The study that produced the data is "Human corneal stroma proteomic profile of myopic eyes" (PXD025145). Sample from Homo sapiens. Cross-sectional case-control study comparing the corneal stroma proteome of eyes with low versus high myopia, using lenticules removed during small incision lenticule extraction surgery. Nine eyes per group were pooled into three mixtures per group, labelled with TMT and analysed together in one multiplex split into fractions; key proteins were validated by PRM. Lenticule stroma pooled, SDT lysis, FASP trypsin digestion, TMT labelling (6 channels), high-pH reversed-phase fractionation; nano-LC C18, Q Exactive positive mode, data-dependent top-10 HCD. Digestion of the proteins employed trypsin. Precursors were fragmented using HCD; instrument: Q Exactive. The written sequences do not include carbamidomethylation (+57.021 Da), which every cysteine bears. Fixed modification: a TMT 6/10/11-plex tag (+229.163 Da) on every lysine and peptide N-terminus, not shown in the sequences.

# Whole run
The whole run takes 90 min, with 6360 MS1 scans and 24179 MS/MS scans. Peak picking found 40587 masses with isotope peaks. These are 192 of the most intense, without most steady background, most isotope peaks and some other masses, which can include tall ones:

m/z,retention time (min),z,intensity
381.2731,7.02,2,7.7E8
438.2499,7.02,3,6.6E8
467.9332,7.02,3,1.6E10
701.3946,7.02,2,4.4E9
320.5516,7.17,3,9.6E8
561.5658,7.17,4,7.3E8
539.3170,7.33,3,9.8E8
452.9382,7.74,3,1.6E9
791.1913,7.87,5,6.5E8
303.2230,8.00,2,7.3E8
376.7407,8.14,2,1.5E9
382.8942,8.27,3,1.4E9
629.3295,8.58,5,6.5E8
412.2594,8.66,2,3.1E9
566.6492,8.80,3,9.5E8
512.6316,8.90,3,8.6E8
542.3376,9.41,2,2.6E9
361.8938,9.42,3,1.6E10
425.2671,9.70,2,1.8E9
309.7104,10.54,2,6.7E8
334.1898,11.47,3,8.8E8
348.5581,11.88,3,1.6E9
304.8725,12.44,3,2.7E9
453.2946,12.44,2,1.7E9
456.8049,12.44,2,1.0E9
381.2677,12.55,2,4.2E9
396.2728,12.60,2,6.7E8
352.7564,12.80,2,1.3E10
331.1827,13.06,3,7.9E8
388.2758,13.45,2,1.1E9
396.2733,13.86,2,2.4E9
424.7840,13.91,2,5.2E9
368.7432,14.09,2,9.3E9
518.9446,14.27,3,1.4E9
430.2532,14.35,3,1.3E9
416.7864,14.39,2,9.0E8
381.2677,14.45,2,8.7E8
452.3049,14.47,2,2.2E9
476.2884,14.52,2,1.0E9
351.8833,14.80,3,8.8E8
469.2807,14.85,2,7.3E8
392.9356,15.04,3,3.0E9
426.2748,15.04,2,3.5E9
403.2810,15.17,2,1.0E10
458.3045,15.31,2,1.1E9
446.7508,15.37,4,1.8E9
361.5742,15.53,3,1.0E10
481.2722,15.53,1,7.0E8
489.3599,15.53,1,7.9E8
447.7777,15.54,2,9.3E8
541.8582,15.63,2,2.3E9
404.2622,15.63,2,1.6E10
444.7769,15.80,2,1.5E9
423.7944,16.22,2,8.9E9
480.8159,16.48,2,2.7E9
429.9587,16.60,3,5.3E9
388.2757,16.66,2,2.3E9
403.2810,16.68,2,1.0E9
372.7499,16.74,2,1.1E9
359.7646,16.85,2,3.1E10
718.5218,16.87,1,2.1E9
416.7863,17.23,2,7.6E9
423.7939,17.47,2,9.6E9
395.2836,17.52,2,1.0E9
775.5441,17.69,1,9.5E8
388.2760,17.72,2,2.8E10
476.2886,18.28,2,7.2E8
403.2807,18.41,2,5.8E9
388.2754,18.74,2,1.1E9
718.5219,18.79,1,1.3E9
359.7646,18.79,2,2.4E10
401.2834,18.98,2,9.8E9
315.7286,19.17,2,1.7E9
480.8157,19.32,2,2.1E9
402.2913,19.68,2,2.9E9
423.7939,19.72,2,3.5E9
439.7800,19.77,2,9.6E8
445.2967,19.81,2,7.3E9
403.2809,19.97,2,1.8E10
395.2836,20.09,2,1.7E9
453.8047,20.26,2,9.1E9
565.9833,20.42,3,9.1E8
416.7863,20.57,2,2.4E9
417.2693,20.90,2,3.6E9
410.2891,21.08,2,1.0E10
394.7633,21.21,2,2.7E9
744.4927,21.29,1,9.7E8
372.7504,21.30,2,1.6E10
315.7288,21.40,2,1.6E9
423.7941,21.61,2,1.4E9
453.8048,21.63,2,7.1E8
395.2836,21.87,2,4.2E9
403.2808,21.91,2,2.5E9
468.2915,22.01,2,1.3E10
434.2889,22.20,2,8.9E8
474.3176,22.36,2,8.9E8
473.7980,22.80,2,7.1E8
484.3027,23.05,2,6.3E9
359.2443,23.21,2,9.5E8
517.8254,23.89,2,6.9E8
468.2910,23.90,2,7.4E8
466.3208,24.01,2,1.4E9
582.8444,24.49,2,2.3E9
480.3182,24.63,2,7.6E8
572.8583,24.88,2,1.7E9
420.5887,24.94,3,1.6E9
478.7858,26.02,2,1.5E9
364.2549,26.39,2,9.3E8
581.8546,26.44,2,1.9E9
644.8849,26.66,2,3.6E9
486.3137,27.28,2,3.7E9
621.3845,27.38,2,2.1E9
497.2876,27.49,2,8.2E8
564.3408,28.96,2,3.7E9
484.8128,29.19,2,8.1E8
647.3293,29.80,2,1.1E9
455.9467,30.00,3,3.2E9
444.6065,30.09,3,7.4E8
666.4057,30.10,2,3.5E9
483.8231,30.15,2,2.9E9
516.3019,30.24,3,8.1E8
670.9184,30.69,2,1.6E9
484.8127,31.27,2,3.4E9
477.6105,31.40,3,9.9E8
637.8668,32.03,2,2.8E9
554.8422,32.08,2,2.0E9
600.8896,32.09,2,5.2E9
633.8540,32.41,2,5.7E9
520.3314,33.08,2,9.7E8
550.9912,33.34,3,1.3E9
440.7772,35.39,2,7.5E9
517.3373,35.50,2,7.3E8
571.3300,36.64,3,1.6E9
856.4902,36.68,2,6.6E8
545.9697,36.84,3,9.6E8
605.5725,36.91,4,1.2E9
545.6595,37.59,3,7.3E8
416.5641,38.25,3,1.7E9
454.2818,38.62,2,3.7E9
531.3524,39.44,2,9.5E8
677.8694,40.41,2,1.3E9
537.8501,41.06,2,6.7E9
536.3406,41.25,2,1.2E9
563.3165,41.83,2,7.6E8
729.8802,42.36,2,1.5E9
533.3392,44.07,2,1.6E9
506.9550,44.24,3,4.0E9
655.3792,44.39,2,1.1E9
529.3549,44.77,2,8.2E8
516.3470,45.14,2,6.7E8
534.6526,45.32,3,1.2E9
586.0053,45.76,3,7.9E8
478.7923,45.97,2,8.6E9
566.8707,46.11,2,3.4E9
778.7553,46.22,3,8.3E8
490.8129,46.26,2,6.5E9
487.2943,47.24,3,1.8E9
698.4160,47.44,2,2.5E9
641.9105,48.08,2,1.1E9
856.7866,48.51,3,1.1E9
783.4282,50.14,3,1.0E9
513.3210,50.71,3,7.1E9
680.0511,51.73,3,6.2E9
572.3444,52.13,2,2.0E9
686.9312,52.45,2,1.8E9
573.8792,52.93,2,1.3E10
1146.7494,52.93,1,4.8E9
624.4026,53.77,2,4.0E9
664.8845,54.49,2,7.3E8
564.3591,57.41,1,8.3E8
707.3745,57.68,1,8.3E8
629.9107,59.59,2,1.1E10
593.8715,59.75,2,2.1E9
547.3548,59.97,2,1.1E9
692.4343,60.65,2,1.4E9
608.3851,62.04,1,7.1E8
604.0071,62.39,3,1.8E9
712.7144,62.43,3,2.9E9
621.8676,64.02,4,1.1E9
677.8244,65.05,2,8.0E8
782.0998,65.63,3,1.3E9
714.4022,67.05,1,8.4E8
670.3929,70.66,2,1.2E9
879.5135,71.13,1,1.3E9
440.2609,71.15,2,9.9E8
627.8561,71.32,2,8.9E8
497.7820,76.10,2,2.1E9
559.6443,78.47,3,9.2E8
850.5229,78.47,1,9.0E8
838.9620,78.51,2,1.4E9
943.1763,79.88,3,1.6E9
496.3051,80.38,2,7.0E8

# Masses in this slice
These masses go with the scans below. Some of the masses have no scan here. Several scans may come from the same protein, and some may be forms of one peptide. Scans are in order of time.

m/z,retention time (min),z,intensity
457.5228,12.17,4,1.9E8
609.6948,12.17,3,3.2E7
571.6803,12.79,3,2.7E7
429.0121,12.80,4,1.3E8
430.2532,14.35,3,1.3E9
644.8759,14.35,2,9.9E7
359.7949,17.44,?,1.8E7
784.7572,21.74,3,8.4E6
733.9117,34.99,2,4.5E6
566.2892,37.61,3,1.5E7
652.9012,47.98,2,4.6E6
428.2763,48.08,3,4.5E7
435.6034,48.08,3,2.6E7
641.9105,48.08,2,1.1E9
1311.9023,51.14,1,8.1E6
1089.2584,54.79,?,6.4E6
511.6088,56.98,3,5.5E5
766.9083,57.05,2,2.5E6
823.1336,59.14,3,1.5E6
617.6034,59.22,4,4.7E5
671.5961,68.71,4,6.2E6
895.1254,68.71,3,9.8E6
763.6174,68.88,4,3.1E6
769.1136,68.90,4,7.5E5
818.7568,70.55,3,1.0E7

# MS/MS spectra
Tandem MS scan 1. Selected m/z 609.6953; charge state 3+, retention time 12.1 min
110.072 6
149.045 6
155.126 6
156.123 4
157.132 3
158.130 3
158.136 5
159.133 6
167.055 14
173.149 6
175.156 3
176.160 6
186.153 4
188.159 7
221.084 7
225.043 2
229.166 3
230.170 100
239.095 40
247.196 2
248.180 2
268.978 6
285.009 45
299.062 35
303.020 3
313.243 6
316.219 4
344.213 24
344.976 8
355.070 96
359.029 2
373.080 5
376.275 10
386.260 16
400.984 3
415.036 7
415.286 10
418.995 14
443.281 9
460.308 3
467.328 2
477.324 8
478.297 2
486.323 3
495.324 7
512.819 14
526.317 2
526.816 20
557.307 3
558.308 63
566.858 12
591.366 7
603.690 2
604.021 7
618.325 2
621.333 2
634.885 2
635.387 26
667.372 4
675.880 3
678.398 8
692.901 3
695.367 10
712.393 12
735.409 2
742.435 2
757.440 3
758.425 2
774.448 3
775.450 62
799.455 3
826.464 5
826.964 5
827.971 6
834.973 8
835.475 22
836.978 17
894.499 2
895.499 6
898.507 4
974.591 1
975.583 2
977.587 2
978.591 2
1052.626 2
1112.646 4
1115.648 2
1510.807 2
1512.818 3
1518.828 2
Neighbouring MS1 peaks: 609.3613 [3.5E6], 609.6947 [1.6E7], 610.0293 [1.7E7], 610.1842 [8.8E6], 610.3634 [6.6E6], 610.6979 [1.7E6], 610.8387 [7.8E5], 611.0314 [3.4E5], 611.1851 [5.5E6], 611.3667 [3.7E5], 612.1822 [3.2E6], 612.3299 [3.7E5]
Likeliest peptide: NVDHKPSNTK (0.99)
Peak labels: 110.072 (H immonium), 230.170 (intact tag), 316.219 (a1), 344.213 (b1), 376.275 (y1), 415.286 (a2), 443.281 (b2), 477.324 (y2), 526.816 (b5²⁺), 558.308 (b3), 566.858 (y6²⁺), 591.366 (y3), 603.690 (p-H2O³⁺), 604.021 (p-NH3³⁺), 635.387 (y7²⁺), 667.372 (b8-NH3²⁺), 675.880 (b8²⁺), 678.398 (y4), 692.901 (y8²⁺), 695.367 (b4), 742.435 (y9²⁺), 757.440 (y5-H2O), 758.425 (y5-NH3), 775.450 (y5), 1052.626 (b5)

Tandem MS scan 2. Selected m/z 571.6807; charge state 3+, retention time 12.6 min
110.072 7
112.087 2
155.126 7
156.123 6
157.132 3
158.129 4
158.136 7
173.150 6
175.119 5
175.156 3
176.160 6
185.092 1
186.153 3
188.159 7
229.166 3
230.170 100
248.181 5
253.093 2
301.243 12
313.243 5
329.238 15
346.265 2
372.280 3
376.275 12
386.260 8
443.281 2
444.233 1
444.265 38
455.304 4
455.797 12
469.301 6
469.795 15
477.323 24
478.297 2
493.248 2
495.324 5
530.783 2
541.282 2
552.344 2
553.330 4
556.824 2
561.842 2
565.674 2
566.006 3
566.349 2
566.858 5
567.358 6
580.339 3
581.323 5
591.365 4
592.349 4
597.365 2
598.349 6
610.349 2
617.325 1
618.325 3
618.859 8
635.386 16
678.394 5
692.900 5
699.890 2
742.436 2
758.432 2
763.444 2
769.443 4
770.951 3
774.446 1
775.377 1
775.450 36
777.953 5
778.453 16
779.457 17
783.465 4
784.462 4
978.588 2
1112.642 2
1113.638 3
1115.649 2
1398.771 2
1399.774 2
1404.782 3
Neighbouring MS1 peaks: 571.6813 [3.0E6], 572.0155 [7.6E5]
Against scan 1, this peptide measures about 114.04 Da lighter. Shared peaks include scan 1's y1, y2, y3, y4, y5, y6²⁺, y7²⁺ and y8²⁺. Shifted by that mass, divided by the ion's charge: scan 1's b2 to 329.238 (b1 here), b3 to 444.265 (b2 here), b4 to 581.323 (b3 here), b5²⁺ to 469.795 (b4²⁺ here), b8²⁺ to 618.859 (b7²⁺ here).
Likeliest peptide: VDHKPSNTK (0.99)
Peak labels: 110.072 (H immonium), 230.170 (intact tag), 301.243 (a1), 329.238 (b1), 376.275 (y1), 444.265 (b2), 469.795 (b4²⁺), 477.323 (y2), 553.330 (a3), 561.842 (b6²⁺), 565.674 (p-H2O³⁺), 566.006 (p-NH3³⁺), 566.858 (y6²⁺), 567.358 (y6²⁺ isotope), 581.323 (b3), 591.365 (y3), 610.349 (b7-NH3²⁺), 618.859 (b7²⁺), 635.386 (y7²⁺), 678.394 (y4), 692.900 (y8²⁺), 775.450 (y5)

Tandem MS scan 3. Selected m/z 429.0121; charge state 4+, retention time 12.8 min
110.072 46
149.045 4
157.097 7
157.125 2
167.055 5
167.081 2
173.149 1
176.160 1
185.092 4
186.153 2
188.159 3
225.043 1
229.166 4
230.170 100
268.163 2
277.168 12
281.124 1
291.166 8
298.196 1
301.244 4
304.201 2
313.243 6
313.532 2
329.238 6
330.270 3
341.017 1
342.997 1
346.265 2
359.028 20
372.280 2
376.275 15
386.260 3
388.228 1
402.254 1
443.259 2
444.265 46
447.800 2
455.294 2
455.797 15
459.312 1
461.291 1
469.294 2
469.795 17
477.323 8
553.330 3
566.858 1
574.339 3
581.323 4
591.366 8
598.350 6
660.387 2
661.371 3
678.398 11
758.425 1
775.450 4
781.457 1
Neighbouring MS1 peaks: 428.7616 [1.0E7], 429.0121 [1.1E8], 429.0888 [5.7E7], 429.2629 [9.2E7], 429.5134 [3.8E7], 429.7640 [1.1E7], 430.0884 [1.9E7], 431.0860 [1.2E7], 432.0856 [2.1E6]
The same neutral mass as scan 2, in a different charge state and at about the same time. Shared peaks include scan 2's b3, b4²⁺, y1, y2, y3, y4, y5 and y6²⁺.
Likeliest peptide: VDHKPSNTK (0.99)
Peak labels: 110.072 (H immonium), 157.097 (internal-PS-CO), 167.081 (internal-PS-H2O), 185.092 (internal-PS), 230.170 (intact tag), 291.166 (b3²⁺), 301.244 (a1), 313.532 (b4³⁺), 329.238 (b1), 376.275 (y1), 388.228 (y5²⁺), 444.265 (b2), 459.312 (y2-H2O), 469.795 (b4²⁺), 477.323 (y2), 553.330 (a3), 566.858 (y6²⁺), 574.339 (y3-NH3), 581.323 (b3), 591.366 (y3), 660.387 (y4-H2O), 661.371 (y4-NH3), 678.398 (y4), 758.425 (y5-NH3), 775.450 (y5)

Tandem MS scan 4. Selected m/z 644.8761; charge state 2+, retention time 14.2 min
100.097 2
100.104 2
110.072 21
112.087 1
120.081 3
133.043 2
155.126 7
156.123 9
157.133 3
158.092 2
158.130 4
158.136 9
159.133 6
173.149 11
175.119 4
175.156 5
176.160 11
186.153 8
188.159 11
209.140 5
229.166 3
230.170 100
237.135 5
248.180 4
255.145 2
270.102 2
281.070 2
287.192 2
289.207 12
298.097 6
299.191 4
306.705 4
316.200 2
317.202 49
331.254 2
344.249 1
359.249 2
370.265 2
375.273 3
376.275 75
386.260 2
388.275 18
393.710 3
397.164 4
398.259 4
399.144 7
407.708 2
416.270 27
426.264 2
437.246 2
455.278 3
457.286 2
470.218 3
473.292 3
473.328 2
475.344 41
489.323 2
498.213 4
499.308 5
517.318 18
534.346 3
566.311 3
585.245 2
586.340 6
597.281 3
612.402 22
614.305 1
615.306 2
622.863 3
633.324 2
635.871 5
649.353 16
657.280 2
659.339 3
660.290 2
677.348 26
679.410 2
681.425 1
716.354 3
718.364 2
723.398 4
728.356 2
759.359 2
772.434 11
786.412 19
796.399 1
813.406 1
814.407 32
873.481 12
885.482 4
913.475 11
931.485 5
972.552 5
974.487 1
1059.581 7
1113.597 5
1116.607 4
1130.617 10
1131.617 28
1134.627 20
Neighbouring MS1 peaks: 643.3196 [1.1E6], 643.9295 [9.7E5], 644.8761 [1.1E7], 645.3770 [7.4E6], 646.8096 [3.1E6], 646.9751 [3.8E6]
Likeliest peptide: SVTCHVK (0.98)
Peak labels: 110.072 (H immonium), 133.043 (C(cam) immonium), 209.140 (internal-HV-CO), 230.170 (intact tag), 237.135 (internal-HV), 270.102 (internal-CH-CO), 289.207 (a1), 298.097 (internal-CH), 317.202 (b1), 359.249 (y1-NH3), 376.275 (y1), 388.275 (a2), 397.164 (internal-CHV), 398.259 (b2-H2O), 399.144 (internal-TCH), 407.708 (b5²⁺), 416.270 (b2), 437.246 (y5²⁺), 475.344 (y2), 489.323 (a3), 498.213 (internal-VTCH), 499.308 (b3-H2O), 517.318 (b3), 612.402 (y3), 635.871 (p-H2O²⁺), 649.353 (a4), 659.339 (b4-H2O), 677.348 (b4), 772.434 (y4), 786.412 (a5), 796.399 (b5-H2O), 814.407 (b5), 873.481 (y5), 885.482 (a6), 913.475 (b6), 972.552 (y6)

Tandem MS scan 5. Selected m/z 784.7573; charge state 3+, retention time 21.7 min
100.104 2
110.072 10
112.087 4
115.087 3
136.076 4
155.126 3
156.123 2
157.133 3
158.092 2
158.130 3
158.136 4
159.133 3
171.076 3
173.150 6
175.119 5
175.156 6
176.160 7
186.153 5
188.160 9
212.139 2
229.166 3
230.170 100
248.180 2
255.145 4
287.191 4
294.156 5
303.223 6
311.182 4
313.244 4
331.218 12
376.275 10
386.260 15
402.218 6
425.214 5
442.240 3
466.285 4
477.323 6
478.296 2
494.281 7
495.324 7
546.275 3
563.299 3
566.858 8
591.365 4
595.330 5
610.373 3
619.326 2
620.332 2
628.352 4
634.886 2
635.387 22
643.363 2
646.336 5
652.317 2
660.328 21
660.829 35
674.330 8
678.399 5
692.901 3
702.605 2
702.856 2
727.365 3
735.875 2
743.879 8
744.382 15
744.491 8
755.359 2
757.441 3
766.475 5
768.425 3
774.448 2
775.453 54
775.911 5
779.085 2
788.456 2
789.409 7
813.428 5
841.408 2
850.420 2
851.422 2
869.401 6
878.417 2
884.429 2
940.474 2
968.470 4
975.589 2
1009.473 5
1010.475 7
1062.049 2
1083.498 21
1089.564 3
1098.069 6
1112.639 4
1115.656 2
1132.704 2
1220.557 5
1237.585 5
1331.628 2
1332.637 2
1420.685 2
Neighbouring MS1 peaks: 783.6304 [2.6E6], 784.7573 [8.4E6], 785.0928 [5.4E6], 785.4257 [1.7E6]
Against scan 1, the neutral mass is about 525.19 Da heavier. Shared peaks include scan 1's y1, y2, y3, y4, y5, y6²⁺, y7²⁺ and y8²⁺. Shifted by that mass, divided by the ion's charge: scan 1's b1 to 869.401 (b5 here), b2 to 968.470 (b6 here), b3 to 1083.498 (b7 here), b4 to 1220.557 (b8 here), b5²⁺ to 789.409 (b9²⁺ here).
Likeliest peptide: TYTCNVDHKPSNTK (0.99)
Peak labels: 110.072 (H immonium), 136.076 (Y immonium), 230.170 (intact tag), 303.223 (a1), 331.218 (b1), 376.275 (y1), 466.285 (a2), 477.323 (y2), 494.281 (b2), 566.858 (y6²⁺), 591.365 (y3), 595.330 (b3), 620.332 (y12³⁺), 635.387 (y7²⁺), 678.399 (y4), 692.901 (y8²⁺), 727.365 (a4), 755.359 (b4), 757.441 (y5-H2O), 775.453 (y5), 779.085 (p-NH3³⁺), 789.409 (b9²⁺), 841.408 (a5), 869.401 (b5), 940.474 (a6), 968.470 (b6), 1083.498 (b7), 1132.704 (y6), 1220.557 (b8)

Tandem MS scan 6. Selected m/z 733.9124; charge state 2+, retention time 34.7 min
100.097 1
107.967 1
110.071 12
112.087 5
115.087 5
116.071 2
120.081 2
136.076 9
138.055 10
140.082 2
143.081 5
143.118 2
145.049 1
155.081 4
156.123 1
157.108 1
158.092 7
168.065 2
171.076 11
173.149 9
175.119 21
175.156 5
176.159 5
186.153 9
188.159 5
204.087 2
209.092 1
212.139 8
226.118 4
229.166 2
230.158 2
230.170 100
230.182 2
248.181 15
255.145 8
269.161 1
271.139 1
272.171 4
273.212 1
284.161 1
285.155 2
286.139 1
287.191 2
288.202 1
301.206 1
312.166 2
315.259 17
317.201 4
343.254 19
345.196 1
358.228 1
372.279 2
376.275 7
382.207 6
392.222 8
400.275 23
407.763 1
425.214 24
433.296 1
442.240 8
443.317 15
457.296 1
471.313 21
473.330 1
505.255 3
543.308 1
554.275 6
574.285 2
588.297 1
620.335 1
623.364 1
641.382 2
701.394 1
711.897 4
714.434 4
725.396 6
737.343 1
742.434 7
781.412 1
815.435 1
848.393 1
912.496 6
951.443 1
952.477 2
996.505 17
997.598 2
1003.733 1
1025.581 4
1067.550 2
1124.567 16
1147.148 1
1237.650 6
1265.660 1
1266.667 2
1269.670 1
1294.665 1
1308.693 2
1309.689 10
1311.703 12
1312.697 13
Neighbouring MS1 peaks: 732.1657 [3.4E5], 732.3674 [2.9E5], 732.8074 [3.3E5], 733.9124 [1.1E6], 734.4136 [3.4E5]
Likeliest peptide: LGAP[+15.9949]GTP[+15.9949]GLP[+15.9949]GPR (0.75)
Peak labels: 112.087 (R-NH3 immonium), 157.108 (y1-H2O), 158.092 (y1-NH3), 175.119 (y1), 230.170 (intact tag), 255.145 (y2-NH3), 272.171 (y2), 284.161 (internal-P[+15.9949]GL), 312.166 (y3-NH3), 315.259 (a1), 343.254 (b1), 372.279 (a2), 400.275 (b2), 425.214 (y4-NH3), 442.240 (y4), 443.317 (a3), 471.313 (b3), 554.275 (y12-NH3²⁺), 641.382 (b5), 714.434 (a6), 725.396 (y7), 742.434 (b6), 912.496 (b8), 996.505 (y10), 1025.581 (b9), 1067.550 (y11), 1124.567 (y12)

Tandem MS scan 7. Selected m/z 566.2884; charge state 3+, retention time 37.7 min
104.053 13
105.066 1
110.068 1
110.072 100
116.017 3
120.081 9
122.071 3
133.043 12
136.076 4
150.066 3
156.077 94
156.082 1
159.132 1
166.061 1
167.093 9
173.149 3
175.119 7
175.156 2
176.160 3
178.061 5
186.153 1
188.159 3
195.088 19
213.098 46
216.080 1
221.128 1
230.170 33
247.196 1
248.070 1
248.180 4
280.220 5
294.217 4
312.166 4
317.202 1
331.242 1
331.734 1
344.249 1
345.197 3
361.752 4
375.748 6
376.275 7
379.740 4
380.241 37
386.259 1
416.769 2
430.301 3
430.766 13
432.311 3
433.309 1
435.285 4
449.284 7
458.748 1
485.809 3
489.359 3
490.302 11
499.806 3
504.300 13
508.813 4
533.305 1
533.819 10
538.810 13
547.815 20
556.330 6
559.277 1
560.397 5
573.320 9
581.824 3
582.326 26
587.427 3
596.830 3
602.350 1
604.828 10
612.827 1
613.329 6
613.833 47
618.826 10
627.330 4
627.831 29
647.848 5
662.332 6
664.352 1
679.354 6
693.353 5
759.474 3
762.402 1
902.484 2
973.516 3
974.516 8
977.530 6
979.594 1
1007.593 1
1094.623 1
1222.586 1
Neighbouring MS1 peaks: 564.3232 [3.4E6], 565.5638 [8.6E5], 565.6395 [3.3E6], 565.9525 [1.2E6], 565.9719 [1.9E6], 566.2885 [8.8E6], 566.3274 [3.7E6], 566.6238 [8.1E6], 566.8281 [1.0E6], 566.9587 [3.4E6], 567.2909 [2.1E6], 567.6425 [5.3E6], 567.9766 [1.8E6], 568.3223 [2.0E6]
Likeliest peptide: KGDTFSCMVGH (0.99)
Peak labels: 104.053 (M immonium), 110.072 (H immonium), 120.081 (F immonium), 133.043 (C(cam) immonium), 156.077 (y1), 195.088 (y2-H2O), 213.098 (y2), 230.170 (intact tag), 248.070 (internal-SC), 294.217 (b1²⁺), 312.166 (y3), 380.241 (b3²⁺), 430.766 (b4²⁺), 504.300 (b5²⁺), 538.810 (b6-H2O²⁺), 547.815 (b6²⁺), 587.427 (b1), 618.826 (b7-H2O²⁺), 627.831 (b7²⁺), 693.353 (b8²⁺), 759.474 (b3), 979.594 (a5), 1007.593 (b5), 1094.623 (b6)

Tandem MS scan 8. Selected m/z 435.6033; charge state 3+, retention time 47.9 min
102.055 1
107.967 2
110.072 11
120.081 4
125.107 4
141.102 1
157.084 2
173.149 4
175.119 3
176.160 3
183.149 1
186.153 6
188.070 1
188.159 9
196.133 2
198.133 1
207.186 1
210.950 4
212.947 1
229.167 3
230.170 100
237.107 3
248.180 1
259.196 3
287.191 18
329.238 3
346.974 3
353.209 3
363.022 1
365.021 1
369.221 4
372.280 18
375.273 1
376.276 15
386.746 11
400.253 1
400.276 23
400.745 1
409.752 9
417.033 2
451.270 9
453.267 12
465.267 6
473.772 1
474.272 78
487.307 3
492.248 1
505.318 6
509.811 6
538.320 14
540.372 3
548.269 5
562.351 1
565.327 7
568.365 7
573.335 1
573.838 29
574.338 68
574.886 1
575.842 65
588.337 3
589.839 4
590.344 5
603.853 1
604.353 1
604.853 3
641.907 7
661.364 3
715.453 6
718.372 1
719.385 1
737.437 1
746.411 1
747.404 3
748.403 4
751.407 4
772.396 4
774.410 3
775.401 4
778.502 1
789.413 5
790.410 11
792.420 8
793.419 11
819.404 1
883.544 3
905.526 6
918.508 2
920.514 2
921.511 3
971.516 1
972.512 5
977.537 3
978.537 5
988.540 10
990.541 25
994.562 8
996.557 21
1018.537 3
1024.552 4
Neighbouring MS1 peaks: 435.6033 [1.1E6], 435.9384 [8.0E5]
Likeliest peptide: GLPAPIEK with a sodium ion in place of a proton (+21.982 Da); the site is not settled (0.40)
Peak labels: 230.170 (intact tag), 259.196 (a1), 287.191 (b1), 369.221 (y4²⁺), 372.280 (a2), 376.276 (y1), 400.276 (b2), 453.267 (y6²⁺), 509.811 (y7²⁺), 540.372 (a4), 568.365 (b4), 737.437 (y4), 778.502 (b6), 905.526 (y6)

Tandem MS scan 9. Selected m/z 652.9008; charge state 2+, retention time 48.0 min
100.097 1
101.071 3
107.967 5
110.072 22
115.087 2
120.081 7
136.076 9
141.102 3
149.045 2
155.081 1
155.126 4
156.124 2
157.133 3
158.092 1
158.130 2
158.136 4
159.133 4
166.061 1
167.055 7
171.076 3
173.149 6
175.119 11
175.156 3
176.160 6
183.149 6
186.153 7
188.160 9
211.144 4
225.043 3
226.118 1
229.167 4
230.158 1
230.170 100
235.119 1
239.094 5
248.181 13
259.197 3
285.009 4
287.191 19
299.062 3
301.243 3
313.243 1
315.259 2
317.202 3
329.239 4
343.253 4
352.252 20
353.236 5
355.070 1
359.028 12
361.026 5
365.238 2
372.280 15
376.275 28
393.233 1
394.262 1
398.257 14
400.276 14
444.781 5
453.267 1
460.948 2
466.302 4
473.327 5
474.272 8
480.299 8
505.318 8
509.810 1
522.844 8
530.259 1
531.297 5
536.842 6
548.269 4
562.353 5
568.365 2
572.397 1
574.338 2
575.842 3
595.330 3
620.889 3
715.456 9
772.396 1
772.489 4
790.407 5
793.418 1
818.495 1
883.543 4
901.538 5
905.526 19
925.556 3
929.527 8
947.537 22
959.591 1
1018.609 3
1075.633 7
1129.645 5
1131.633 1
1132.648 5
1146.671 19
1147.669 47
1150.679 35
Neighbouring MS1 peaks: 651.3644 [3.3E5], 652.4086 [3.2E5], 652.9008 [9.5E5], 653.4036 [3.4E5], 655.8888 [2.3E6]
Likeliest peptide: GLPAPIEK with a sodium ion in place of a proton (+21.982 Da) (unlocalised) (0.90)
Peak labels: 230.170 (intact tag), 259.197 (a1), 287.191 (b1), 372.280 (a2), 376.275 (y1), 400.276 (b2), 453.267 (y6²⁺), 509.810 (y7²⁺), 568.365 (b4), 905.526 (y6), 929.527 (b7), 1018.609 (y7)

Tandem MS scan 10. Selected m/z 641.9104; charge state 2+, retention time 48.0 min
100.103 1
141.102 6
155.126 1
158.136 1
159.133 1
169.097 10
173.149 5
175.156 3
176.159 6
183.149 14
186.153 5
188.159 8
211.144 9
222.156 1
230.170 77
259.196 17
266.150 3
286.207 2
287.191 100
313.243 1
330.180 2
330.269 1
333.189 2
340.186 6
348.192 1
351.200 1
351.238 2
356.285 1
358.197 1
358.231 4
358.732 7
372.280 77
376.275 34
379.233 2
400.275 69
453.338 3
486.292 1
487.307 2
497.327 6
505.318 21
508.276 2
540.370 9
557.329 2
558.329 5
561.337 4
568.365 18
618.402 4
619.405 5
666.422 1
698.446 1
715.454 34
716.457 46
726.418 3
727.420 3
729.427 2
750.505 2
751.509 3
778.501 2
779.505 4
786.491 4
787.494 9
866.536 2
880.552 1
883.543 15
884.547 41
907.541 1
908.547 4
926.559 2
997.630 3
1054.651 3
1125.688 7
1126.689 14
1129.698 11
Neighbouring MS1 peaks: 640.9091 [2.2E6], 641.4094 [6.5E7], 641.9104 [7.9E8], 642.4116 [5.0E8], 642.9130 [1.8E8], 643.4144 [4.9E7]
Compared with scan 9, the neutral mass is about 21.98 Da lighter. The peaks in common include that scan's b1, b2, b4 and y1. Shifted by that mass: that scan's b7 to 907.541, y6 to 883.543.
Likeliest peptide: GLPAPIEK (0.98)
Peak labels: 141.102 (internal-PA-CO), 169.097 (internal-PA), 183.149 (internal-LP-CO), 211.144 (internal-LP), 230.170 (intact tag), 259.196 (a1), 266.150 (internal-PAP), 287.191 (b1), 340.186 (internal-PIE), 358.231 (y4²⁺), 372.280 (a2), 376.275 (y1), 379.233 (internal-LPAP), 400.275 (b2), 487.307 (y2-H2O), 497.327 (b3), 505.318 (y2), 508.276 (internal-PAPIE), 540.370 (a4), 568.365 (b4), 618.402 (y3), 715.454 (y4), 750.505 (a6), 778.501 (b6), 786.491 (y5), 883.543 (y6), 907.541 (b7)

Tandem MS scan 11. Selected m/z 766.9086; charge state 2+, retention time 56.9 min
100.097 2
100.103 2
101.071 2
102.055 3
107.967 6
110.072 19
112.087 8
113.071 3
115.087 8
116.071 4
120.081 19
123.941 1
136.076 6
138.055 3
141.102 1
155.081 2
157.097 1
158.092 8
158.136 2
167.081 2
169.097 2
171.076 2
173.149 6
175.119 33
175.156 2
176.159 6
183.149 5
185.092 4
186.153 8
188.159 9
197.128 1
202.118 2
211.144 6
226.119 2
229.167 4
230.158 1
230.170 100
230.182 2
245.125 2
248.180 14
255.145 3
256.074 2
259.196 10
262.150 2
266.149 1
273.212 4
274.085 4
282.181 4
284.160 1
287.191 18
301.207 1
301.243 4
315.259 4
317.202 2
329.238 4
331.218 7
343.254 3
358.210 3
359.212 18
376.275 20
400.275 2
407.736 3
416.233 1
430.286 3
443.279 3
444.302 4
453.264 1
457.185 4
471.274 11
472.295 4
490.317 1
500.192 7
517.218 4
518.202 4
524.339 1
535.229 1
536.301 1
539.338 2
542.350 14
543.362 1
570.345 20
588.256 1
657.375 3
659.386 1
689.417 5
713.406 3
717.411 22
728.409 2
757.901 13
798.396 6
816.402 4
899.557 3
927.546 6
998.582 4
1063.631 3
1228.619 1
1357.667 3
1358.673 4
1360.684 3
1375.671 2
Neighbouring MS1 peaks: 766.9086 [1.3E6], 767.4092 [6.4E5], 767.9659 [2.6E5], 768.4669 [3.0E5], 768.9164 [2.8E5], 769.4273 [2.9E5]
Likeliest peptide: GPSVFPLAP[+15.9949]CSR (0.90)
Peak labels: 112.087 (R-NH3 immonium), 120.081 (F immonium), 158.092 (y1-NH3), 175.119 (y1), 230.170 (intact tag), 245.125 (y2-NH3), 259.196 (a1), 262.150 (y2), 266.149 (internal-PSV-H2O), 282.181 (internal-PLA), 284.160 (internal-PSV), 287.191 (b1), 358.210 (internal-FPL), 443.279 (a3), 453.264 (b3-H2O), 471.274 (b3), 517.218 (y4-H2O), 518.202 (y4-NH3), 535.229 (y4), 542.350 (a4), 570.345 (b4), 588.256 (y5-H2O), 689.417 (a5), 717.411 (b5), 757.901 (p-H2O²⁺), 798.396 (y7-H2O), 816.402 (y7), 899.557 (a7), 927.546 (b7), 998.582 (b8), 1228.619 (y11-H2O)

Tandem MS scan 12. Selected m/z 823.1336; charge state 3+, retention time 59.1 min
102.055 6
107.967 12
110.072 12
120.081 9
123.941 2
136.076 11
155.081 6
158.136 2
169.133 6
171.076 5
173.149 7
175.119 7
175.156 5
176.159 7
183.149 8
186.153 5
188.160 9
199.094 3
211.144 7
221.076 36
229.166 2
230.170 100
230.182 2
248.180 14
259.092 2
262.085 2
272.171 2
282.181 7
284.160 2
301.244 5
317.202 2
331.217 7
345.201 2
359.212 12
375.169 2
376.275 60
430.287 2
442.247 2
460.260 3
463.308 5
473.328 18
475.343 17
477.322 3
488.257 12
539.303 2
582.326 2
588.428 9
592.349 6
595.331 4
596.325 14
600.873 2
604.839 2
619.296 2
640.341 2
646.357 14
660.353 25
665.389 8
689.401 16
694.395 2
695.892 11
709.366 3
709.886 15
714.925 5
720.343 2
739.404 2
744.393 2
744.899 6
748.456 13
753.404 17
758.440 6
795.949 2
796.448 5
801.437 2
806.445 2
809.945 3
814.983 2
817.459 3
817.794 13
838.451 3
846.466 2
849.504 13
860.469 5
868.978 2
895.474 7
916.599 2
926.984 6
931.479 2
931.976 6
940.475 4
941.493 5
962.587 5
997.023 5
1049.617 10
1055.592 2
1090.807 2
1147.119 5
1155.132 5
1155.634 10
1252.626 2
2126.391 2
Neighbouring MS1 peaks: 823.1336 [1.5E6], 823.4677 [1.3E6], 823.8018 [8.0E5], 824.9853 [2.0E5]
Likeliest peptide: EEMTKNQVSLTCLVK (0.99)
Peak labels: 102.055 (E immonium), 230.170 (intact tag), 331.217 (a1), 359.212 (b1), 375.169 (internal-LTC), 376.275 (y1), 460.260 (a2), 475.343 (y2), 488.257 (b2), 539.303 (b5²⁺), 588.428 (y3), 596.325 (b6²⁺), 619.296 (b3), 660.353 (b7²⁺), 695.892 (y10²⁺), 709.886 (b8²⁺), 720.343 (b4), 744.393 (b9-H2O²⁺), 748.456 (y4), 753.404 (b9²⁺), 801.437 (b10-NH3²⁺), 809.945 (b10²⁺), 817.459 (p-NH3³⁺), 849.504 (y5), 860.469 (b11²⁺), 931.479 (b12-H2O²⁺), 931.976 (b12-NH3²⁺), 940.475 (b12²⁺), 962.587 (y6), 997.023 (b13²⁺), 1049.617 (y7)

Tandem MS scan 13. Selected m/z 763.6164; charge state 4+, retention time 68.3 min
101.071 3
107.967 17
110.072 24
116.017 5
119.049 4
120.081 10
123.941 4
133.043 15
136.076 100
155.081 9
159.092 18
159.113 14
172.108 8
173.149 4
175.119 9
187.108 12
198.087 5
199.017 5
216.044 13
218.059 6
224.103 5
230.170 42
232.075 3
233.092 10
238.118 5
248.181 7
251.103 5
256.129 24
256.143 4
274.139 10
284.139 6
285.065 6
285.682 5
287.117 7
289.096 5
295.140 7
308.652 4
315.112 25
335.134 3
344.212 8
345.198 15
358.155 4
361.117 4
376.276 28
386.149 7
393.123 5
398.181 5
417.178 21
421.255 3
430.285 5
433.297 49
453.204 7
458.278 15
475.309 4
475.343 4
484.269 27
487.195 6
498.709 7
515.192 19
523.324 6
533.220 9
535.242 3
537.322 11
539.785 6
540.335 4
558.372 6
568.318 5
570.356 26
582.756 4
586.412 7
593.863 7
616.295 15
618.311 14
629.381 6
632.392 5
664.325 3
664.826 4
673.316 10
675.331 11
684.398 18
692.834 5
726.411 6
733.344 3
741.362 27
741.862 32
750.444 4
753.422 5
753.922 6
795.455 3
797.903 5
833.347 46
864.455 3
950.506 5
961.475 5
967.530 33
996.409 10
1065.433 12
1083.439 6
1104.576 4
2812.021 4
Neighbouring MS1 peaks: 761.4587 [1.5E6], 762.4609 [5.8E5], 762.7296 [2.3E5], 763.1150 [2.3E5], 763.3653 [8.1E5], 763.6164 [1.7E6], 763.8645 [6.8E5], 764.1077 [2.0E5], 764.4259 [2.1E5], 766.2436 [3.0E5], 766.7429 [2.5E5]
Likeliest peptide: DLCGCYSVSSVLPGCAEPWNHGK (0.99)
Peak labels: 110.072 (H immonium), 133.043 (C(cam) immonium), 136.076 (Y immonium), 159.092 (W immonium), 230.170 (intact tag), 256.129 (internal-SVS-H2O), 274.139 (internal-SVS), 285.682 (y3²⁺), 289.096 (internal-GCA), 315.112 (internal-PGC), 345.198 (b1), 361.117 (internal-CAE), 376.276 (y1), 386.149 (internal-PGCA), 398.181 (internal-PWN), 430.285 (a2), 433.297 (y2), 458.278 (b2), 484.269 (y6²⁺), 515.192 (internal-PGCAE), 535.242 (internal-PWNH), 539.785 (y7-H2O²⁺), 570.356 (y3), 618.311 (b3), 664.325 (y9²⁺), 675.331 (b4), 684.398 (y4), 692.834 (y10²⁺), 741.362 (y11²⁺), 741.862 (y11²⁺ isotope), 797.903 (y12²⁺), 950.506 (y6-NH3), 967.530 (y6)

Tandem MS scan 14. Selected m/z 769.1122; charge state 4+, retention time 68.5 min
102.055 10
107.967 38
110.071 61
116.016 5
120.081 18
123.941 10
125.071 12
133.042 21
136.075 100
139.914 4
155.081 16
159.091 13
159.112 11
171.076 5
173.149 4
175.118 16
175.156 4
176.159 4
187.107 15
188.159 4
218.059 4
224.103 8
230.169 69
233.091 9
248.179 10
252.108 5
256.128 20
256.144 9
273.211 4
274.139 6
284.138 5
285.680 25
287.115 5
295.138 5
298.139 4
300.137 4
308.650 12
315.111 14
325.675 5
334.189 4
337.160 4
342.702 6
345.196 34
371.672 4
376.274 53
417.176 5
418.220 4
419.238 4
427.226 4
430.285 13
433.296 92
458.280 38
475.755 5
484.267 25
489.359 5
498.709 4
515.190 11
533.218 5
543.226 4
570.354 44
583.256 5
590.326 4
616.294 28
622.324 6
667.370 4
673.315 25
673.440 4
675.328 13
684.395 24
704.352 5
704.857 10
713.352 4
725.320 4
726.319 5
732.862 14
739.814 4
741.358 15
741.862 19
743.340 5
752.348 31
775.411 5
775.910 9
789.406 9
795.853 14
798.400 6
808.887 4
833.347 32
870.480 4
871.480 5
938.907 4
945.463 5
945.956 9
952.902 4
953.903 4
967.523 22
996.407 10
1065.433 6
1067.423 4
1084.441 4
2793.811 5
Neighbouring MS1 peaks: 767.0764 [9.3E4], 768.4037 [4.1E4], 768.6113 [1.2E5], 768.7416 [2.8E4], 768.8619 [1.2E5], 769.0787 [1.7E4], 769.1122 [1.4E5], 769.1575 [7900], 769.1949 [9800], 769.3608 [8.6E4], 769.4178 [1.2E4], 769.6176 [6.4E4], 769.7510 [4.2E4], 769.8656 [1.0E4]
Against scan 13, the neutral mass is about 21.98 Da heavier. Recurring here: that scan's b4, y1, y2, y3, y3²⁺, y4, y6 and y6²⁺. Shifted by that mass, divided by the ion's charge: that scan's y11²⁺ to 752.348, y12²⁺ to 808.887.
Likeliest peptide: DLCGCYSVSSVLPGCAEPWNHGK with a sodium ion in place of a proton (+21.982 Da); the site is not settled (0.90)
Peak labels: 110.071 (H immonium), 133.042 (C(cam) immonium), 136.075 (Y immonium), 155.081 (internal-PG), 159.091 (W immonium), 159.112 (internal-SV-CO), 187.107 (internal-SV), 218.059 (internal-CG), 230.169 (intact tag), 252.108 (internal-NH), 256.128 (internal-SVS-H2O), 256.144 (internal-PW-CO), 274.139 (internal-SVS), 284.138 (internal-PW), 285.680 (y3²⁺), 315.111 (internal-PGC), 334.189 (y4-NH3²⁺), 342.702 (y4²⁺), 345.196 (b1), 376.274 (y1), 427.226 (y5-NH3²⁺), 430.285 (a2), 433.296 (y2), 458.280 (b2), 475.755 (y6-NH3²⁺), 484.267 (y6²⁺), 570.354 (y3), 667.370 (y4-NH3), 675.328 (b4), 684.395 (y4), 743.340 (y11-H2O²⁺), 752.348 (y11²⁺), 808.887 (y12²⁺), 870.480 (y5), 871.480 (y5 isotope), 945.463 (y15²⁺), 945.956 (y15²⁺ isotope), 967.523 (y6)

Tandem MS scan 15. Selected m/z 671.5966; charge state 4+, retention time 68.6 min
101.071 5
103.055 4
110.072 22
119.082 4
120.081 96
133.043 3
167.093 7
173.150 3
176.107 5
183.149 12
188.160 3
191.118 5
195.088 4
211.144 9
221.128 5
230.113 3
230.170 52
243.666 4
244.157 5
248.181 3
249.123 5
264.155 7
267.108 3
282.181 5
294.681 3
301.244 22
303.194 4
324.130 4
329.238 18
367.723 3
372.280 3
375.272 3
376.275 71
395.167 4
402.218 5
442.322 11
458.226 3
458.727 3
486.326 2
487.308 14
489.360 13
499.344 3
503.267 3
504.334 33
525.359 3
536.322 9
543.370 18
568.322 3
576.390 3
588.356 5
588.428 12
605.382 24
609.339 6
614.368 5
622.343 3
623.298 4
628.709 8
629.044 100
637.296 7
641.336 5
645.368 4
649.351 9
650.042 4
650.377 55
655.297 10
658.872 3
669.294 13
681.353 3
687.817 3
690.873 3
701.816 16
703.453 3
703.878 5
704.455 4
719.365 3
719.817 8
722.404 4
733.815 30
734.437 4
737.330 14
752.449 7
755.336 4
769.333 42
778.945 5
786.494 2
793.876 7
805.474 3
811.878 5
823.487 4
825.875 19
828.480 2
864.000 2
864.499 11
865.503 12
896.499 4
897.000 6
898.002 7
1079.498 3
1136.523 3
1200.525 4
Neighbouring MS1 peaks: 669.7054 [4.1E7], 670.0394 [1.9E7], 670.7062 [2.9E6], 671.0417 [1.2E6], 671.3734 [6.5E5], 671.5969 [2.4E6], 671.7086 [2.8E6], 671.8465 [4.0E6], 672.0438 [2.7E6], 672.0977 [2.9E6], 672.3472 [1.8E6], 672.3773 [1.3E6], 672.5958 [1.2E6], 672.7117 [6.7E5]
Likeliest peptide: GDTFSCM[+15.9949]VGHEALPLAFTQK (0.99)
Peak labels: 101.071 (Q immonium), 110.072 (H immonium), 120.081 (F immonium), 133.043 (C(cam) immonium), 230.170 (intact tag), 244.157 (y2-NH3²⁺), 282.181 (internal-ALP), 294.681 (y3-NH3²⁺), 303.194 (y3²⁺), 324.130 (internal-GHE), 367.723 (y4-H2O²⁺), 376.275 (y1), 395.167 (internal-GHEA), 402.218 (b2), 486.326 (y2-H2O), 487.308 (y2-NH3), 503.267 (b3), 504.334 (y2), 588.356 (y3-NH3), 605.382 (y3), 669.294 (b10²⁺), 733.815 (b11²⁺), 734.437 (y4-H2O), 752.449 (y4), 769.333 (b12²⁺), 805.474 (y5-H2O), 823.487 (y5), 825.875 (b13²⁺), 1079.498 (b8-CH4SO), 1136.523 (b9-CH4SO), 1200.525 (b9)

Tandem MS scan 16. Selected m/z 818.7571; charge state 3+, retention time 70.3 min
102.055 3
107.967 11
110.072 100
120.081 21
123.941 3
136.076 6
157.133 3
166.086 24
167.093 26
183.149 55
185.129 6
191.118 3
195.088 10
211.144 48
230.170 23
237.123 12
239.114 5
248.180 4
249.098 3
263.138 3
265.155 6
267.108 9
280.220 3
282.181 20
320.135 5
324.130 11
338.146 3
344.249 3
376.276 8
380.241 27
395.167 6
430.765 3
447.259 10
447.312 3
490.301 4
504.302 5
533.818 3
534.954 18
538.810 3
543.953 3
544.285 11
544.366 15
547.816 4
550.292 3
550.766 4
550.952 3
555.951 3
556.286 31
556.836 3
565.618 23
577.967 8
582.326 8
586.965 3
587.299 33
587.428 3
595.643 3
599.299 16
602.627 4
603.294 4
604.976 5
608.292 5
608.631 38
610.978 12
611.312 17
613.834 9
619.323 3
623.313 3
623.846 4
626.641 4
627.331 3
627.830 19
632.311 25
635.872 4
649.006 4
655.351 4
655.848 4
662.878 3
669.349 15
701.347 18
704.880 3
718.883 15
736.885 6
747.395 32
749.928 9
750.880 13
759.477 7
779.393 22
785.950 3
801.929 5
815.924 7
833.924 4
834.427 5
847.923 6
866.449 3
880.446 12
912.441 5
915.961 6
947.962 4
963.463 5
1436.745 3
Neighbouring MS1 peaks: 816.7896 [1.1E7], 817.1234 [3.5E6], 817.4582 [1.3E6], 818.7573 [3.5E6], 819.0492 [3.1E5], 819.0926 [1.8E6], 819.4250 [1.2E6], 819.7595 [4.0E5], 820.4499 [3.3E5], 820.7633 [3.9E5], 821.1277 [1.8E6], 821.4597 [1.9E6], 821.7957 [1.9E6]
Compared with scan 7, the neutral mass is about 757.41 Da heavier. Recurring here: that scan's b1, b3, b3²⁺, b4²⁺, b5²⁺, b6²⁺ and b7²⁺.
Likeliest peptide: KGDTFSCM[+15.9949]VGHEALPLAF (0.99)
Peak labels: 102.055 (E immonium), 110.072 (H immonium), 120.081 (F immonium), 166.086 (y1), 230.170 (intact tag), 237.123 (y2), 282.181 (internal-ALP), 320.135 (internal-HEA-H2O), 324.130 (internal-GHE), 338.146 (internal-HEA), 380.241 (b3²⁺), 395.167 (internal-GHEA), 430.765 (b4²⁺), 447.259 (y4), 504.302 (b5²⁺), 538.810 (b6-H2O²⁺), 547.816 (b6²⁺), 587.428 (b1), 619.323 (b7-NH3²⁺), 627.830 (b7²⁺), 701.347 (b8²⁺), 750.880 (b9²⁺), 759.477 (b3), 779.393 (b10²⁺), 847.923 (b11²⁺), 912.441 (b12²⁺), 947.962 (b13²⁺)

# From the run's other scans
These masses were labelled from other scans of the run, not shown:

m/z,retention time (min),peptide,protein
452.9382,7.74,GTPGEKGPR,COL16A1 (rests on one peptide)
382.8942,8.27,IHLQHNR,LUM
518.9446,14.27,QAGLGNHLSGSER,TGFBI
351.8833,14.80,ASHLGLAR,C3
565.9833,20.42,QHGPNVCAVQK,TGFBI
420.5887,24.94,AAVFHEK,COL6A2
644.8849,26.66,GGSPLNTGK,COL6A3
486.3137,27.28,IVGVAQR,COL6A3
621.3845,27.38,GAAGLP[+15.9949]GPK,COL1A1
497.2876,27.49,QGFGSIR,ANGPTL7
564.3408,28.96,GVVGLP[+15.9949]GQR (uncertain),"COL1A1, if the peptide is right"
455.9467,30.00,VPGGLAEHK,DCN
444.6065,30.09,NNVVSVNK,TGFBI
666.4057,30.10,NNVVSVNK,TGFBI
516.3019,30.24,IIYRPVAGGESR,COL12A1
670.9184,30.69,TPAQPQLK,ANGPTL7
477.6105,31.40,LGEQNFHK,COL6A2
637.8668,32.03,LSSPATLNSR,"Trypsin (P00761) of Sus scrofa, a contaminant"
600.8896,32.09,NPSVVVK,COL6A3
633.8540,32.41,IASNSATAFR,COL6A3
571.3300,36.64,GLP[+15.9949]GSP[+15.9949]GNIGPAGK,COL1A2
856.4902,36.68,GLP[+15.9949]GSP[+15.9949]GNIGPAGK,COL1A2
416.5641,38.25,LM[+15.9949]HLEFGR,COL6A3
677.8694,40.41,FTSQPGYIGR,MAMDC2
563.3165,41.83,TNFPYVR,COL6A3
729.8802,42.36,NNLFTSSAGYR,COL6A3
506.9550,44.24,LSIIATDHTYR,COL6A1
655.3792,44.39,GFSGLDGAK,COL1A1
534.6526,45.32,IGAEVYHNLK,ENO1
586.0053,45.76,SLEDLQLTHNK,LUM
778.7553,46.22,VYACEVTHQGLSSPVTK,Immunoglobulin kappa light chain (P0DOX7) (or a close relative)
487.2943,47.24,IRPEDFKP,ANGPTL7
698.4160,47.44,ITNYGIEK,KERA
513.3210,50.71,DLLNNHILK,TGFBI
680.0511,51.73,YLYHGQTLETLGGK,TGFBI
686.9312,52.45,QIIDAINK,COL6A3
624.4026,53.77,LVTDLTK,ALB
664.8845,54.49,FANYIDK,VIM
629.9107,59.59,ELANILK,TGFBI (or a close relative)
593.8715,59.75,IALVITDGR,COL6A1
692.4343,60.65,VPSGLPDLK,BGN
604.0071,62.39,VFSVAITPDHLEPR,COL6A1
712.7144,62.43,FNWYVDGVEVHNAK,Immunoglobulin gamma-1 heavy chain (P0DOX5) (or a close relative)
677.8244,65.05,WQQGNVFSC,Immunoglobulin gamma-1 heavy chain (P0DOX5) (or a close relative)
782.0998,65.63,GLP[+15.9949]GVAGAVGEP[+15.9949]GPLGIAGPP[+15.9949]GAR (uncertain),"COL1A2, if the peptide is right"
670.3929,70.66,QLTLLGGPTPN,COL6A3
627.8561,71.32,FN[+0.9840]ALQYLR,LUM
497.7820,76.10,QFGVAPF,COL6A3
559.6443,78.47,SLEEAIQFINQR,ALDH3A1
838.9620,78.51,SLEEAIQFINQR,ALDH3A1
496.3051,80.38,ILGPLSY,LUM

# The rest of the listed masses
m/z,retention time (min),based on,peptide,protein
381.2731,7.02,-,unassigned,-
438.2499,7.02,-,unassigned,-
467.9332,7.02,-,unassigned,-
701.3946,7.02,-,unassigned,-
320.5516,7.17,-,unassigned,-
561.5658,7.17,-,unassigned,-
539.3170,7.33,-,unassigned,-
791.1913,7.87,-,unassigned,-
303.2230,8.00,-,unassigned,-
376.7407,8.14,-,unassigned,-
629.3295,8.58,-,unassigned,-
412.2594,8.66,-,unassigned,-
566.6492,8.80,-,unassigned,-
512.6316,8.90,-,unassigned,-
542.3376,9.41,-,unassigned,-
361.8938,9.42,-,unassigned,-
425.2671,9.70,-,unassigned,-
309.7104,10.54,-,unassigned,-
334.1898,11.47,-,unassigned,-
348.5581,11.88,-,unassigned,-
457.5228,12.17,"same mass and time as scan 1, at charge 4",NVDHKPSNTK,IGHG2 (or a close relative)
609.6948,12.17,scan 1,NVDHKPSNTK,IGHG2 (or a close relative)
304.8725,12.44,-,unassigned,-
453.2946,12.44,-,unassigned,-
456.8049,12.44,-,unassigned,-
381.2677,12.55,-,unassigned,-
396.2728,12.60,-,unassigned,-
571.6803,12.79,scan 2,VDHKPSNTK,IGHG2 (or a close relative)
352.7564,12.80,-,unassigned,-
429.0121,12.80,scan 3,VDHKPSNTK,IGHG2 (or a close relative)
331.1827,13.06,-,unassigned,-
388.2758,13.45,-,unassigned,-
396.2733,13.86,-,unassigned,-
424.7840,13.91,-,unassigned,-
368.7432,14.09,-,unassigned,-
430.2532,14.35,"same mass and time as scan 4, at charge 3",SVTCHVK,IGHA1 (or a close relative)
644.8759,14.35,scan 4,SVTCHVK,IGHA1 (or a close relative)
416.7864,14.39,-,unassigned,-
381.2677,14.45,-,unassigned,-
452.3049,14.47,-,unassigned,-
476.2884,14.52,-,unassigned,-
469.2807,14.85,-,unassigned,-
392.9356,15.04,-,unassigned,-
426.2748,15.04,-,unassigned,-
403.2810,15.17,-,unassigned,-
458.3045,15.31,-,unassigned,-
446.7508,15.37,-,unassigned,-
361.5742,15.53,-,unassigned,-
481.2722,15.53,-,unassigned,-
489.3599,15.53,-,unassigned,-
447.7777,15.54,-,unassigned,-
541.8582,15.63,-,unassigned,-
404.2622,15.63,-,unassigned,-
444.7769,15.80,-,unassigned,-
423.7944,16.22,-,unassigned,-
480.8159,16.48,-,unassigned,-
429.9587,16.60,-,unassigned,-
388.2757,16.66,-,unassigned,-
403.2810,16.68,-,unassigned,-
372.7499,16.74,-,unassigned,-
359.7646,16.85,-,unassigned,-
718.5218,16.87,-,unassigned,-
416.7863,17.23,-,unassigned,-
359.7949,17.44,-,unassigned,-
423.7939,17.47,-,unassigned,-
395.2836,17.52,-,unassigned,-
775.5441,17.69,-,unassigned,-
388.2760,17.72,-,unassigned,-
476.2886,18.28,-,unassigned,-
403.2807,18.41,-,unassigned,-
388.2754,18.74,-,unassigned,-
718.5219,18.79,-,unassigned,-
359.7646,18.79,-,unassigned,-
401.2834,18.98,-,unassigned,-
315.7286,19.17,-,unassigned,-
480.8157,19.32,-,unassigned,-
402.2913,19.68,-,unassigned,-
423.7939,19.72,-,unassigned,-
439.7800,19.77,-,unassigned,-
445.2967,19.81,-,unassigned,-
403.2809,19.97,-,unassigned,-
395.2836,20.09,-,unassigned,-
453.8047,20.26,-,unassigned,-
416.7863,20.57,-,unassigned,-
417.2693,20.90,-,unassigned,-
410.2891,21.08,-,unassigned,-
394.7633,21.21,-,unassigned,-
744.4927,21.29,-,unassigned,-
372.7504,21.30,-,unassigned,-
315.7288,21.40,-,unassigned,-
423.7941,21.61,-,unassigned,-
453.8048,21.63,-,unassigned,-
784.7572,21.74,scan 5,TYTCNVDHKPSNTK,IGHG2 (or a close relative)
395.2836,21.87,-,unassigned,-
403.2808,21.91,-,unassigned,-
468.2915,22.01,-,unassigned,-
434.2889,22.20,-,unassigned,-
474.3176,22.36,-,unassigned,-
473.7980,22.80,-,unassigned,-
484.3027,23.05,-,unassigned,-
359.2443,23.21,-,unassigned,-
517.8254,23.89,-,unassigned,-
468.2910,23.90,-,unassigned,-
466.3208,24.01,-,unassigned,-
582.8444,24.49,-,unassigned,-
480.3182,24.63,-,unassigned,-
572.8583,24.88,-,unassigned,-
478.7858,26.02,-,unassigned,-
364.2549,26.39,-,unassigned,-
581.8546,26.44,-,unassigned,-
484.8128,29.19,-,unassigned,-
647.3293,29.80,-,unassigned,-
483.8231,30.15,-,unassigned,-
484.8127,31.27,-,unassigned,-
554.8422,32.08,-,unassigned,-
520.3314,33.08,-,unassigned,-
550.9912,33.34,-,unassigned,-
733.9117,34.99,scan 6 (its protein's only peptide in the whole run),LGAP[+15.9949]GTP[+15.9949]GLP[+15.9949]GPR (uncertain),"COL4A3, if the peptide is right (rests on one peptide)"
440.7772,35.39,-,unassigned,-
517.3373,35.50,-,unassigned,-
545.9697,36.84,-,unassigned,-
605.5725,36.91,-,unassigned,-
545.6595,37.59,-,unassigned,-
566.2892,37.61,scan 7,KGDTFSCMVGH,IGHA1
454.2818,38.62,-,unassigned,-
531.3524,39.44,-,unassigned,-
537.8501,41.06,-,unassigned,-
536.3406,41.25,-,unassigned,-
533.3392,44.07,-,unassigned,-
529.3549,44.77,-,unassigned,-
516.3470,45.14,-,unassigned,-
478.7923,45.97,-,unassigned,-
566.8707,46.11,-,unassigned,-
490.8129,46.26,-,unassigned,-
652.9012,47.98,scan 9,GLPAPIEK with a sodium ion in place of a proton (+21.982 Da); the site is not settled,IGHG2 (or a close relative)
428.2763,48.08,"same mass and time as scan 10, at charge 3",GLPAPIEK,IGHG2 (or a close relative)
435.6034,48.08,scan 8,"GLPAPIEK plus a sodium ion in place of a proton (+21.982 Da), site not determined (only a guess)","IGHG2 (or a close relative), if the peptide is right"
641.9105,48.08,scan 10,GLPAPIEK,IGHG2 (or a close relative)
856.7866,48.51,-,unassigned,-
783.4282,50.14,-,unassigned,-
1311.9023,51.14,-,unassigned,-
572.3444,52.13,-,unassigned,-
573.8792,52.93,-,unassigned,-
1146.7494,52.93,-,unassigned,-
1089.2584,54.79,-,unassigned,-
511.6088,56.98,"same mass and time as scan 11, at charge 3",GPSVFPLAP[+15.9949]CSR,IGHG2 (or a close relative)
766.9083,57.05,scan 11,GPSVFPLAP[+15.9949]CSR,IGHG2 (or a close relative)
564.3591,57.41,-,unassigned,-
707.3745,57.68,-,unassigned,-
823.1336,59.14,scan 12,EEMTKNQVSLTCLVK,IGHG2 (or a close relative)
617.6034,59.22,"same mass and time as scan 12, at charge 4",EEMTKNQVSLTCLVK,IGHG2 (or a close relative)
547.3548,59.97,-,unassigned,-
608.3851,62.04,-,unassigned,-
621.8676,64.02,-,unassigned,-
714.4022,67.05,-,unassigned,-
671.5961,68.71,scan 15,GDTFSCM[+15.9949]VGHEALPLAFTQK,IGHA1
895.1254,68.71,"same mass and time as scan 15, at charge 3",GDTFSCM[+15.9949]VGHEALPLAFTQK,IGHA1
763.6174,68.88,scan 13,DLCGCYSVSSVLPGCAEPWNHGK,IGHA1
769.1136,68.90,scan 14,DLCGCYSVSSVLPGCAEPWNHGK + a sodium ion in place of a proton (+21.982 Da) (site open),IGHA1
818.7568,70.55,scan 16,KGDTFSCM[+15.9949]VGHEALPLAF,IGHA1
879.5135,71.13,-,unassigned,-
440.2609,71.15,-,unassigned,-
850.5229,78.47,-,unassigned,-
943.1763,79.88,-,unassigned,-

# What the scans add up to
- Scans 1, 2, 3, 5, 9, 10, 11 and 12: 6 peptides of Immunoglobulin heavy constant gamma 2 (IGHG2, P01859). These scans cover residues 5-16, 80-93, 206-213 and 235-249 of its 395 residues. Each could also come from a close relative. Scan 8 may belong here too.
- Scans 4, 7, 13, 14, 15 and 16: 5 peptides of Immunoglobulin heavy constant alpha 1 (IGHA1, P01876). These scans cover residues 82-88, 178-200 and 307-327 of its 398 residues. 1 of the peptides could also come from a close relative.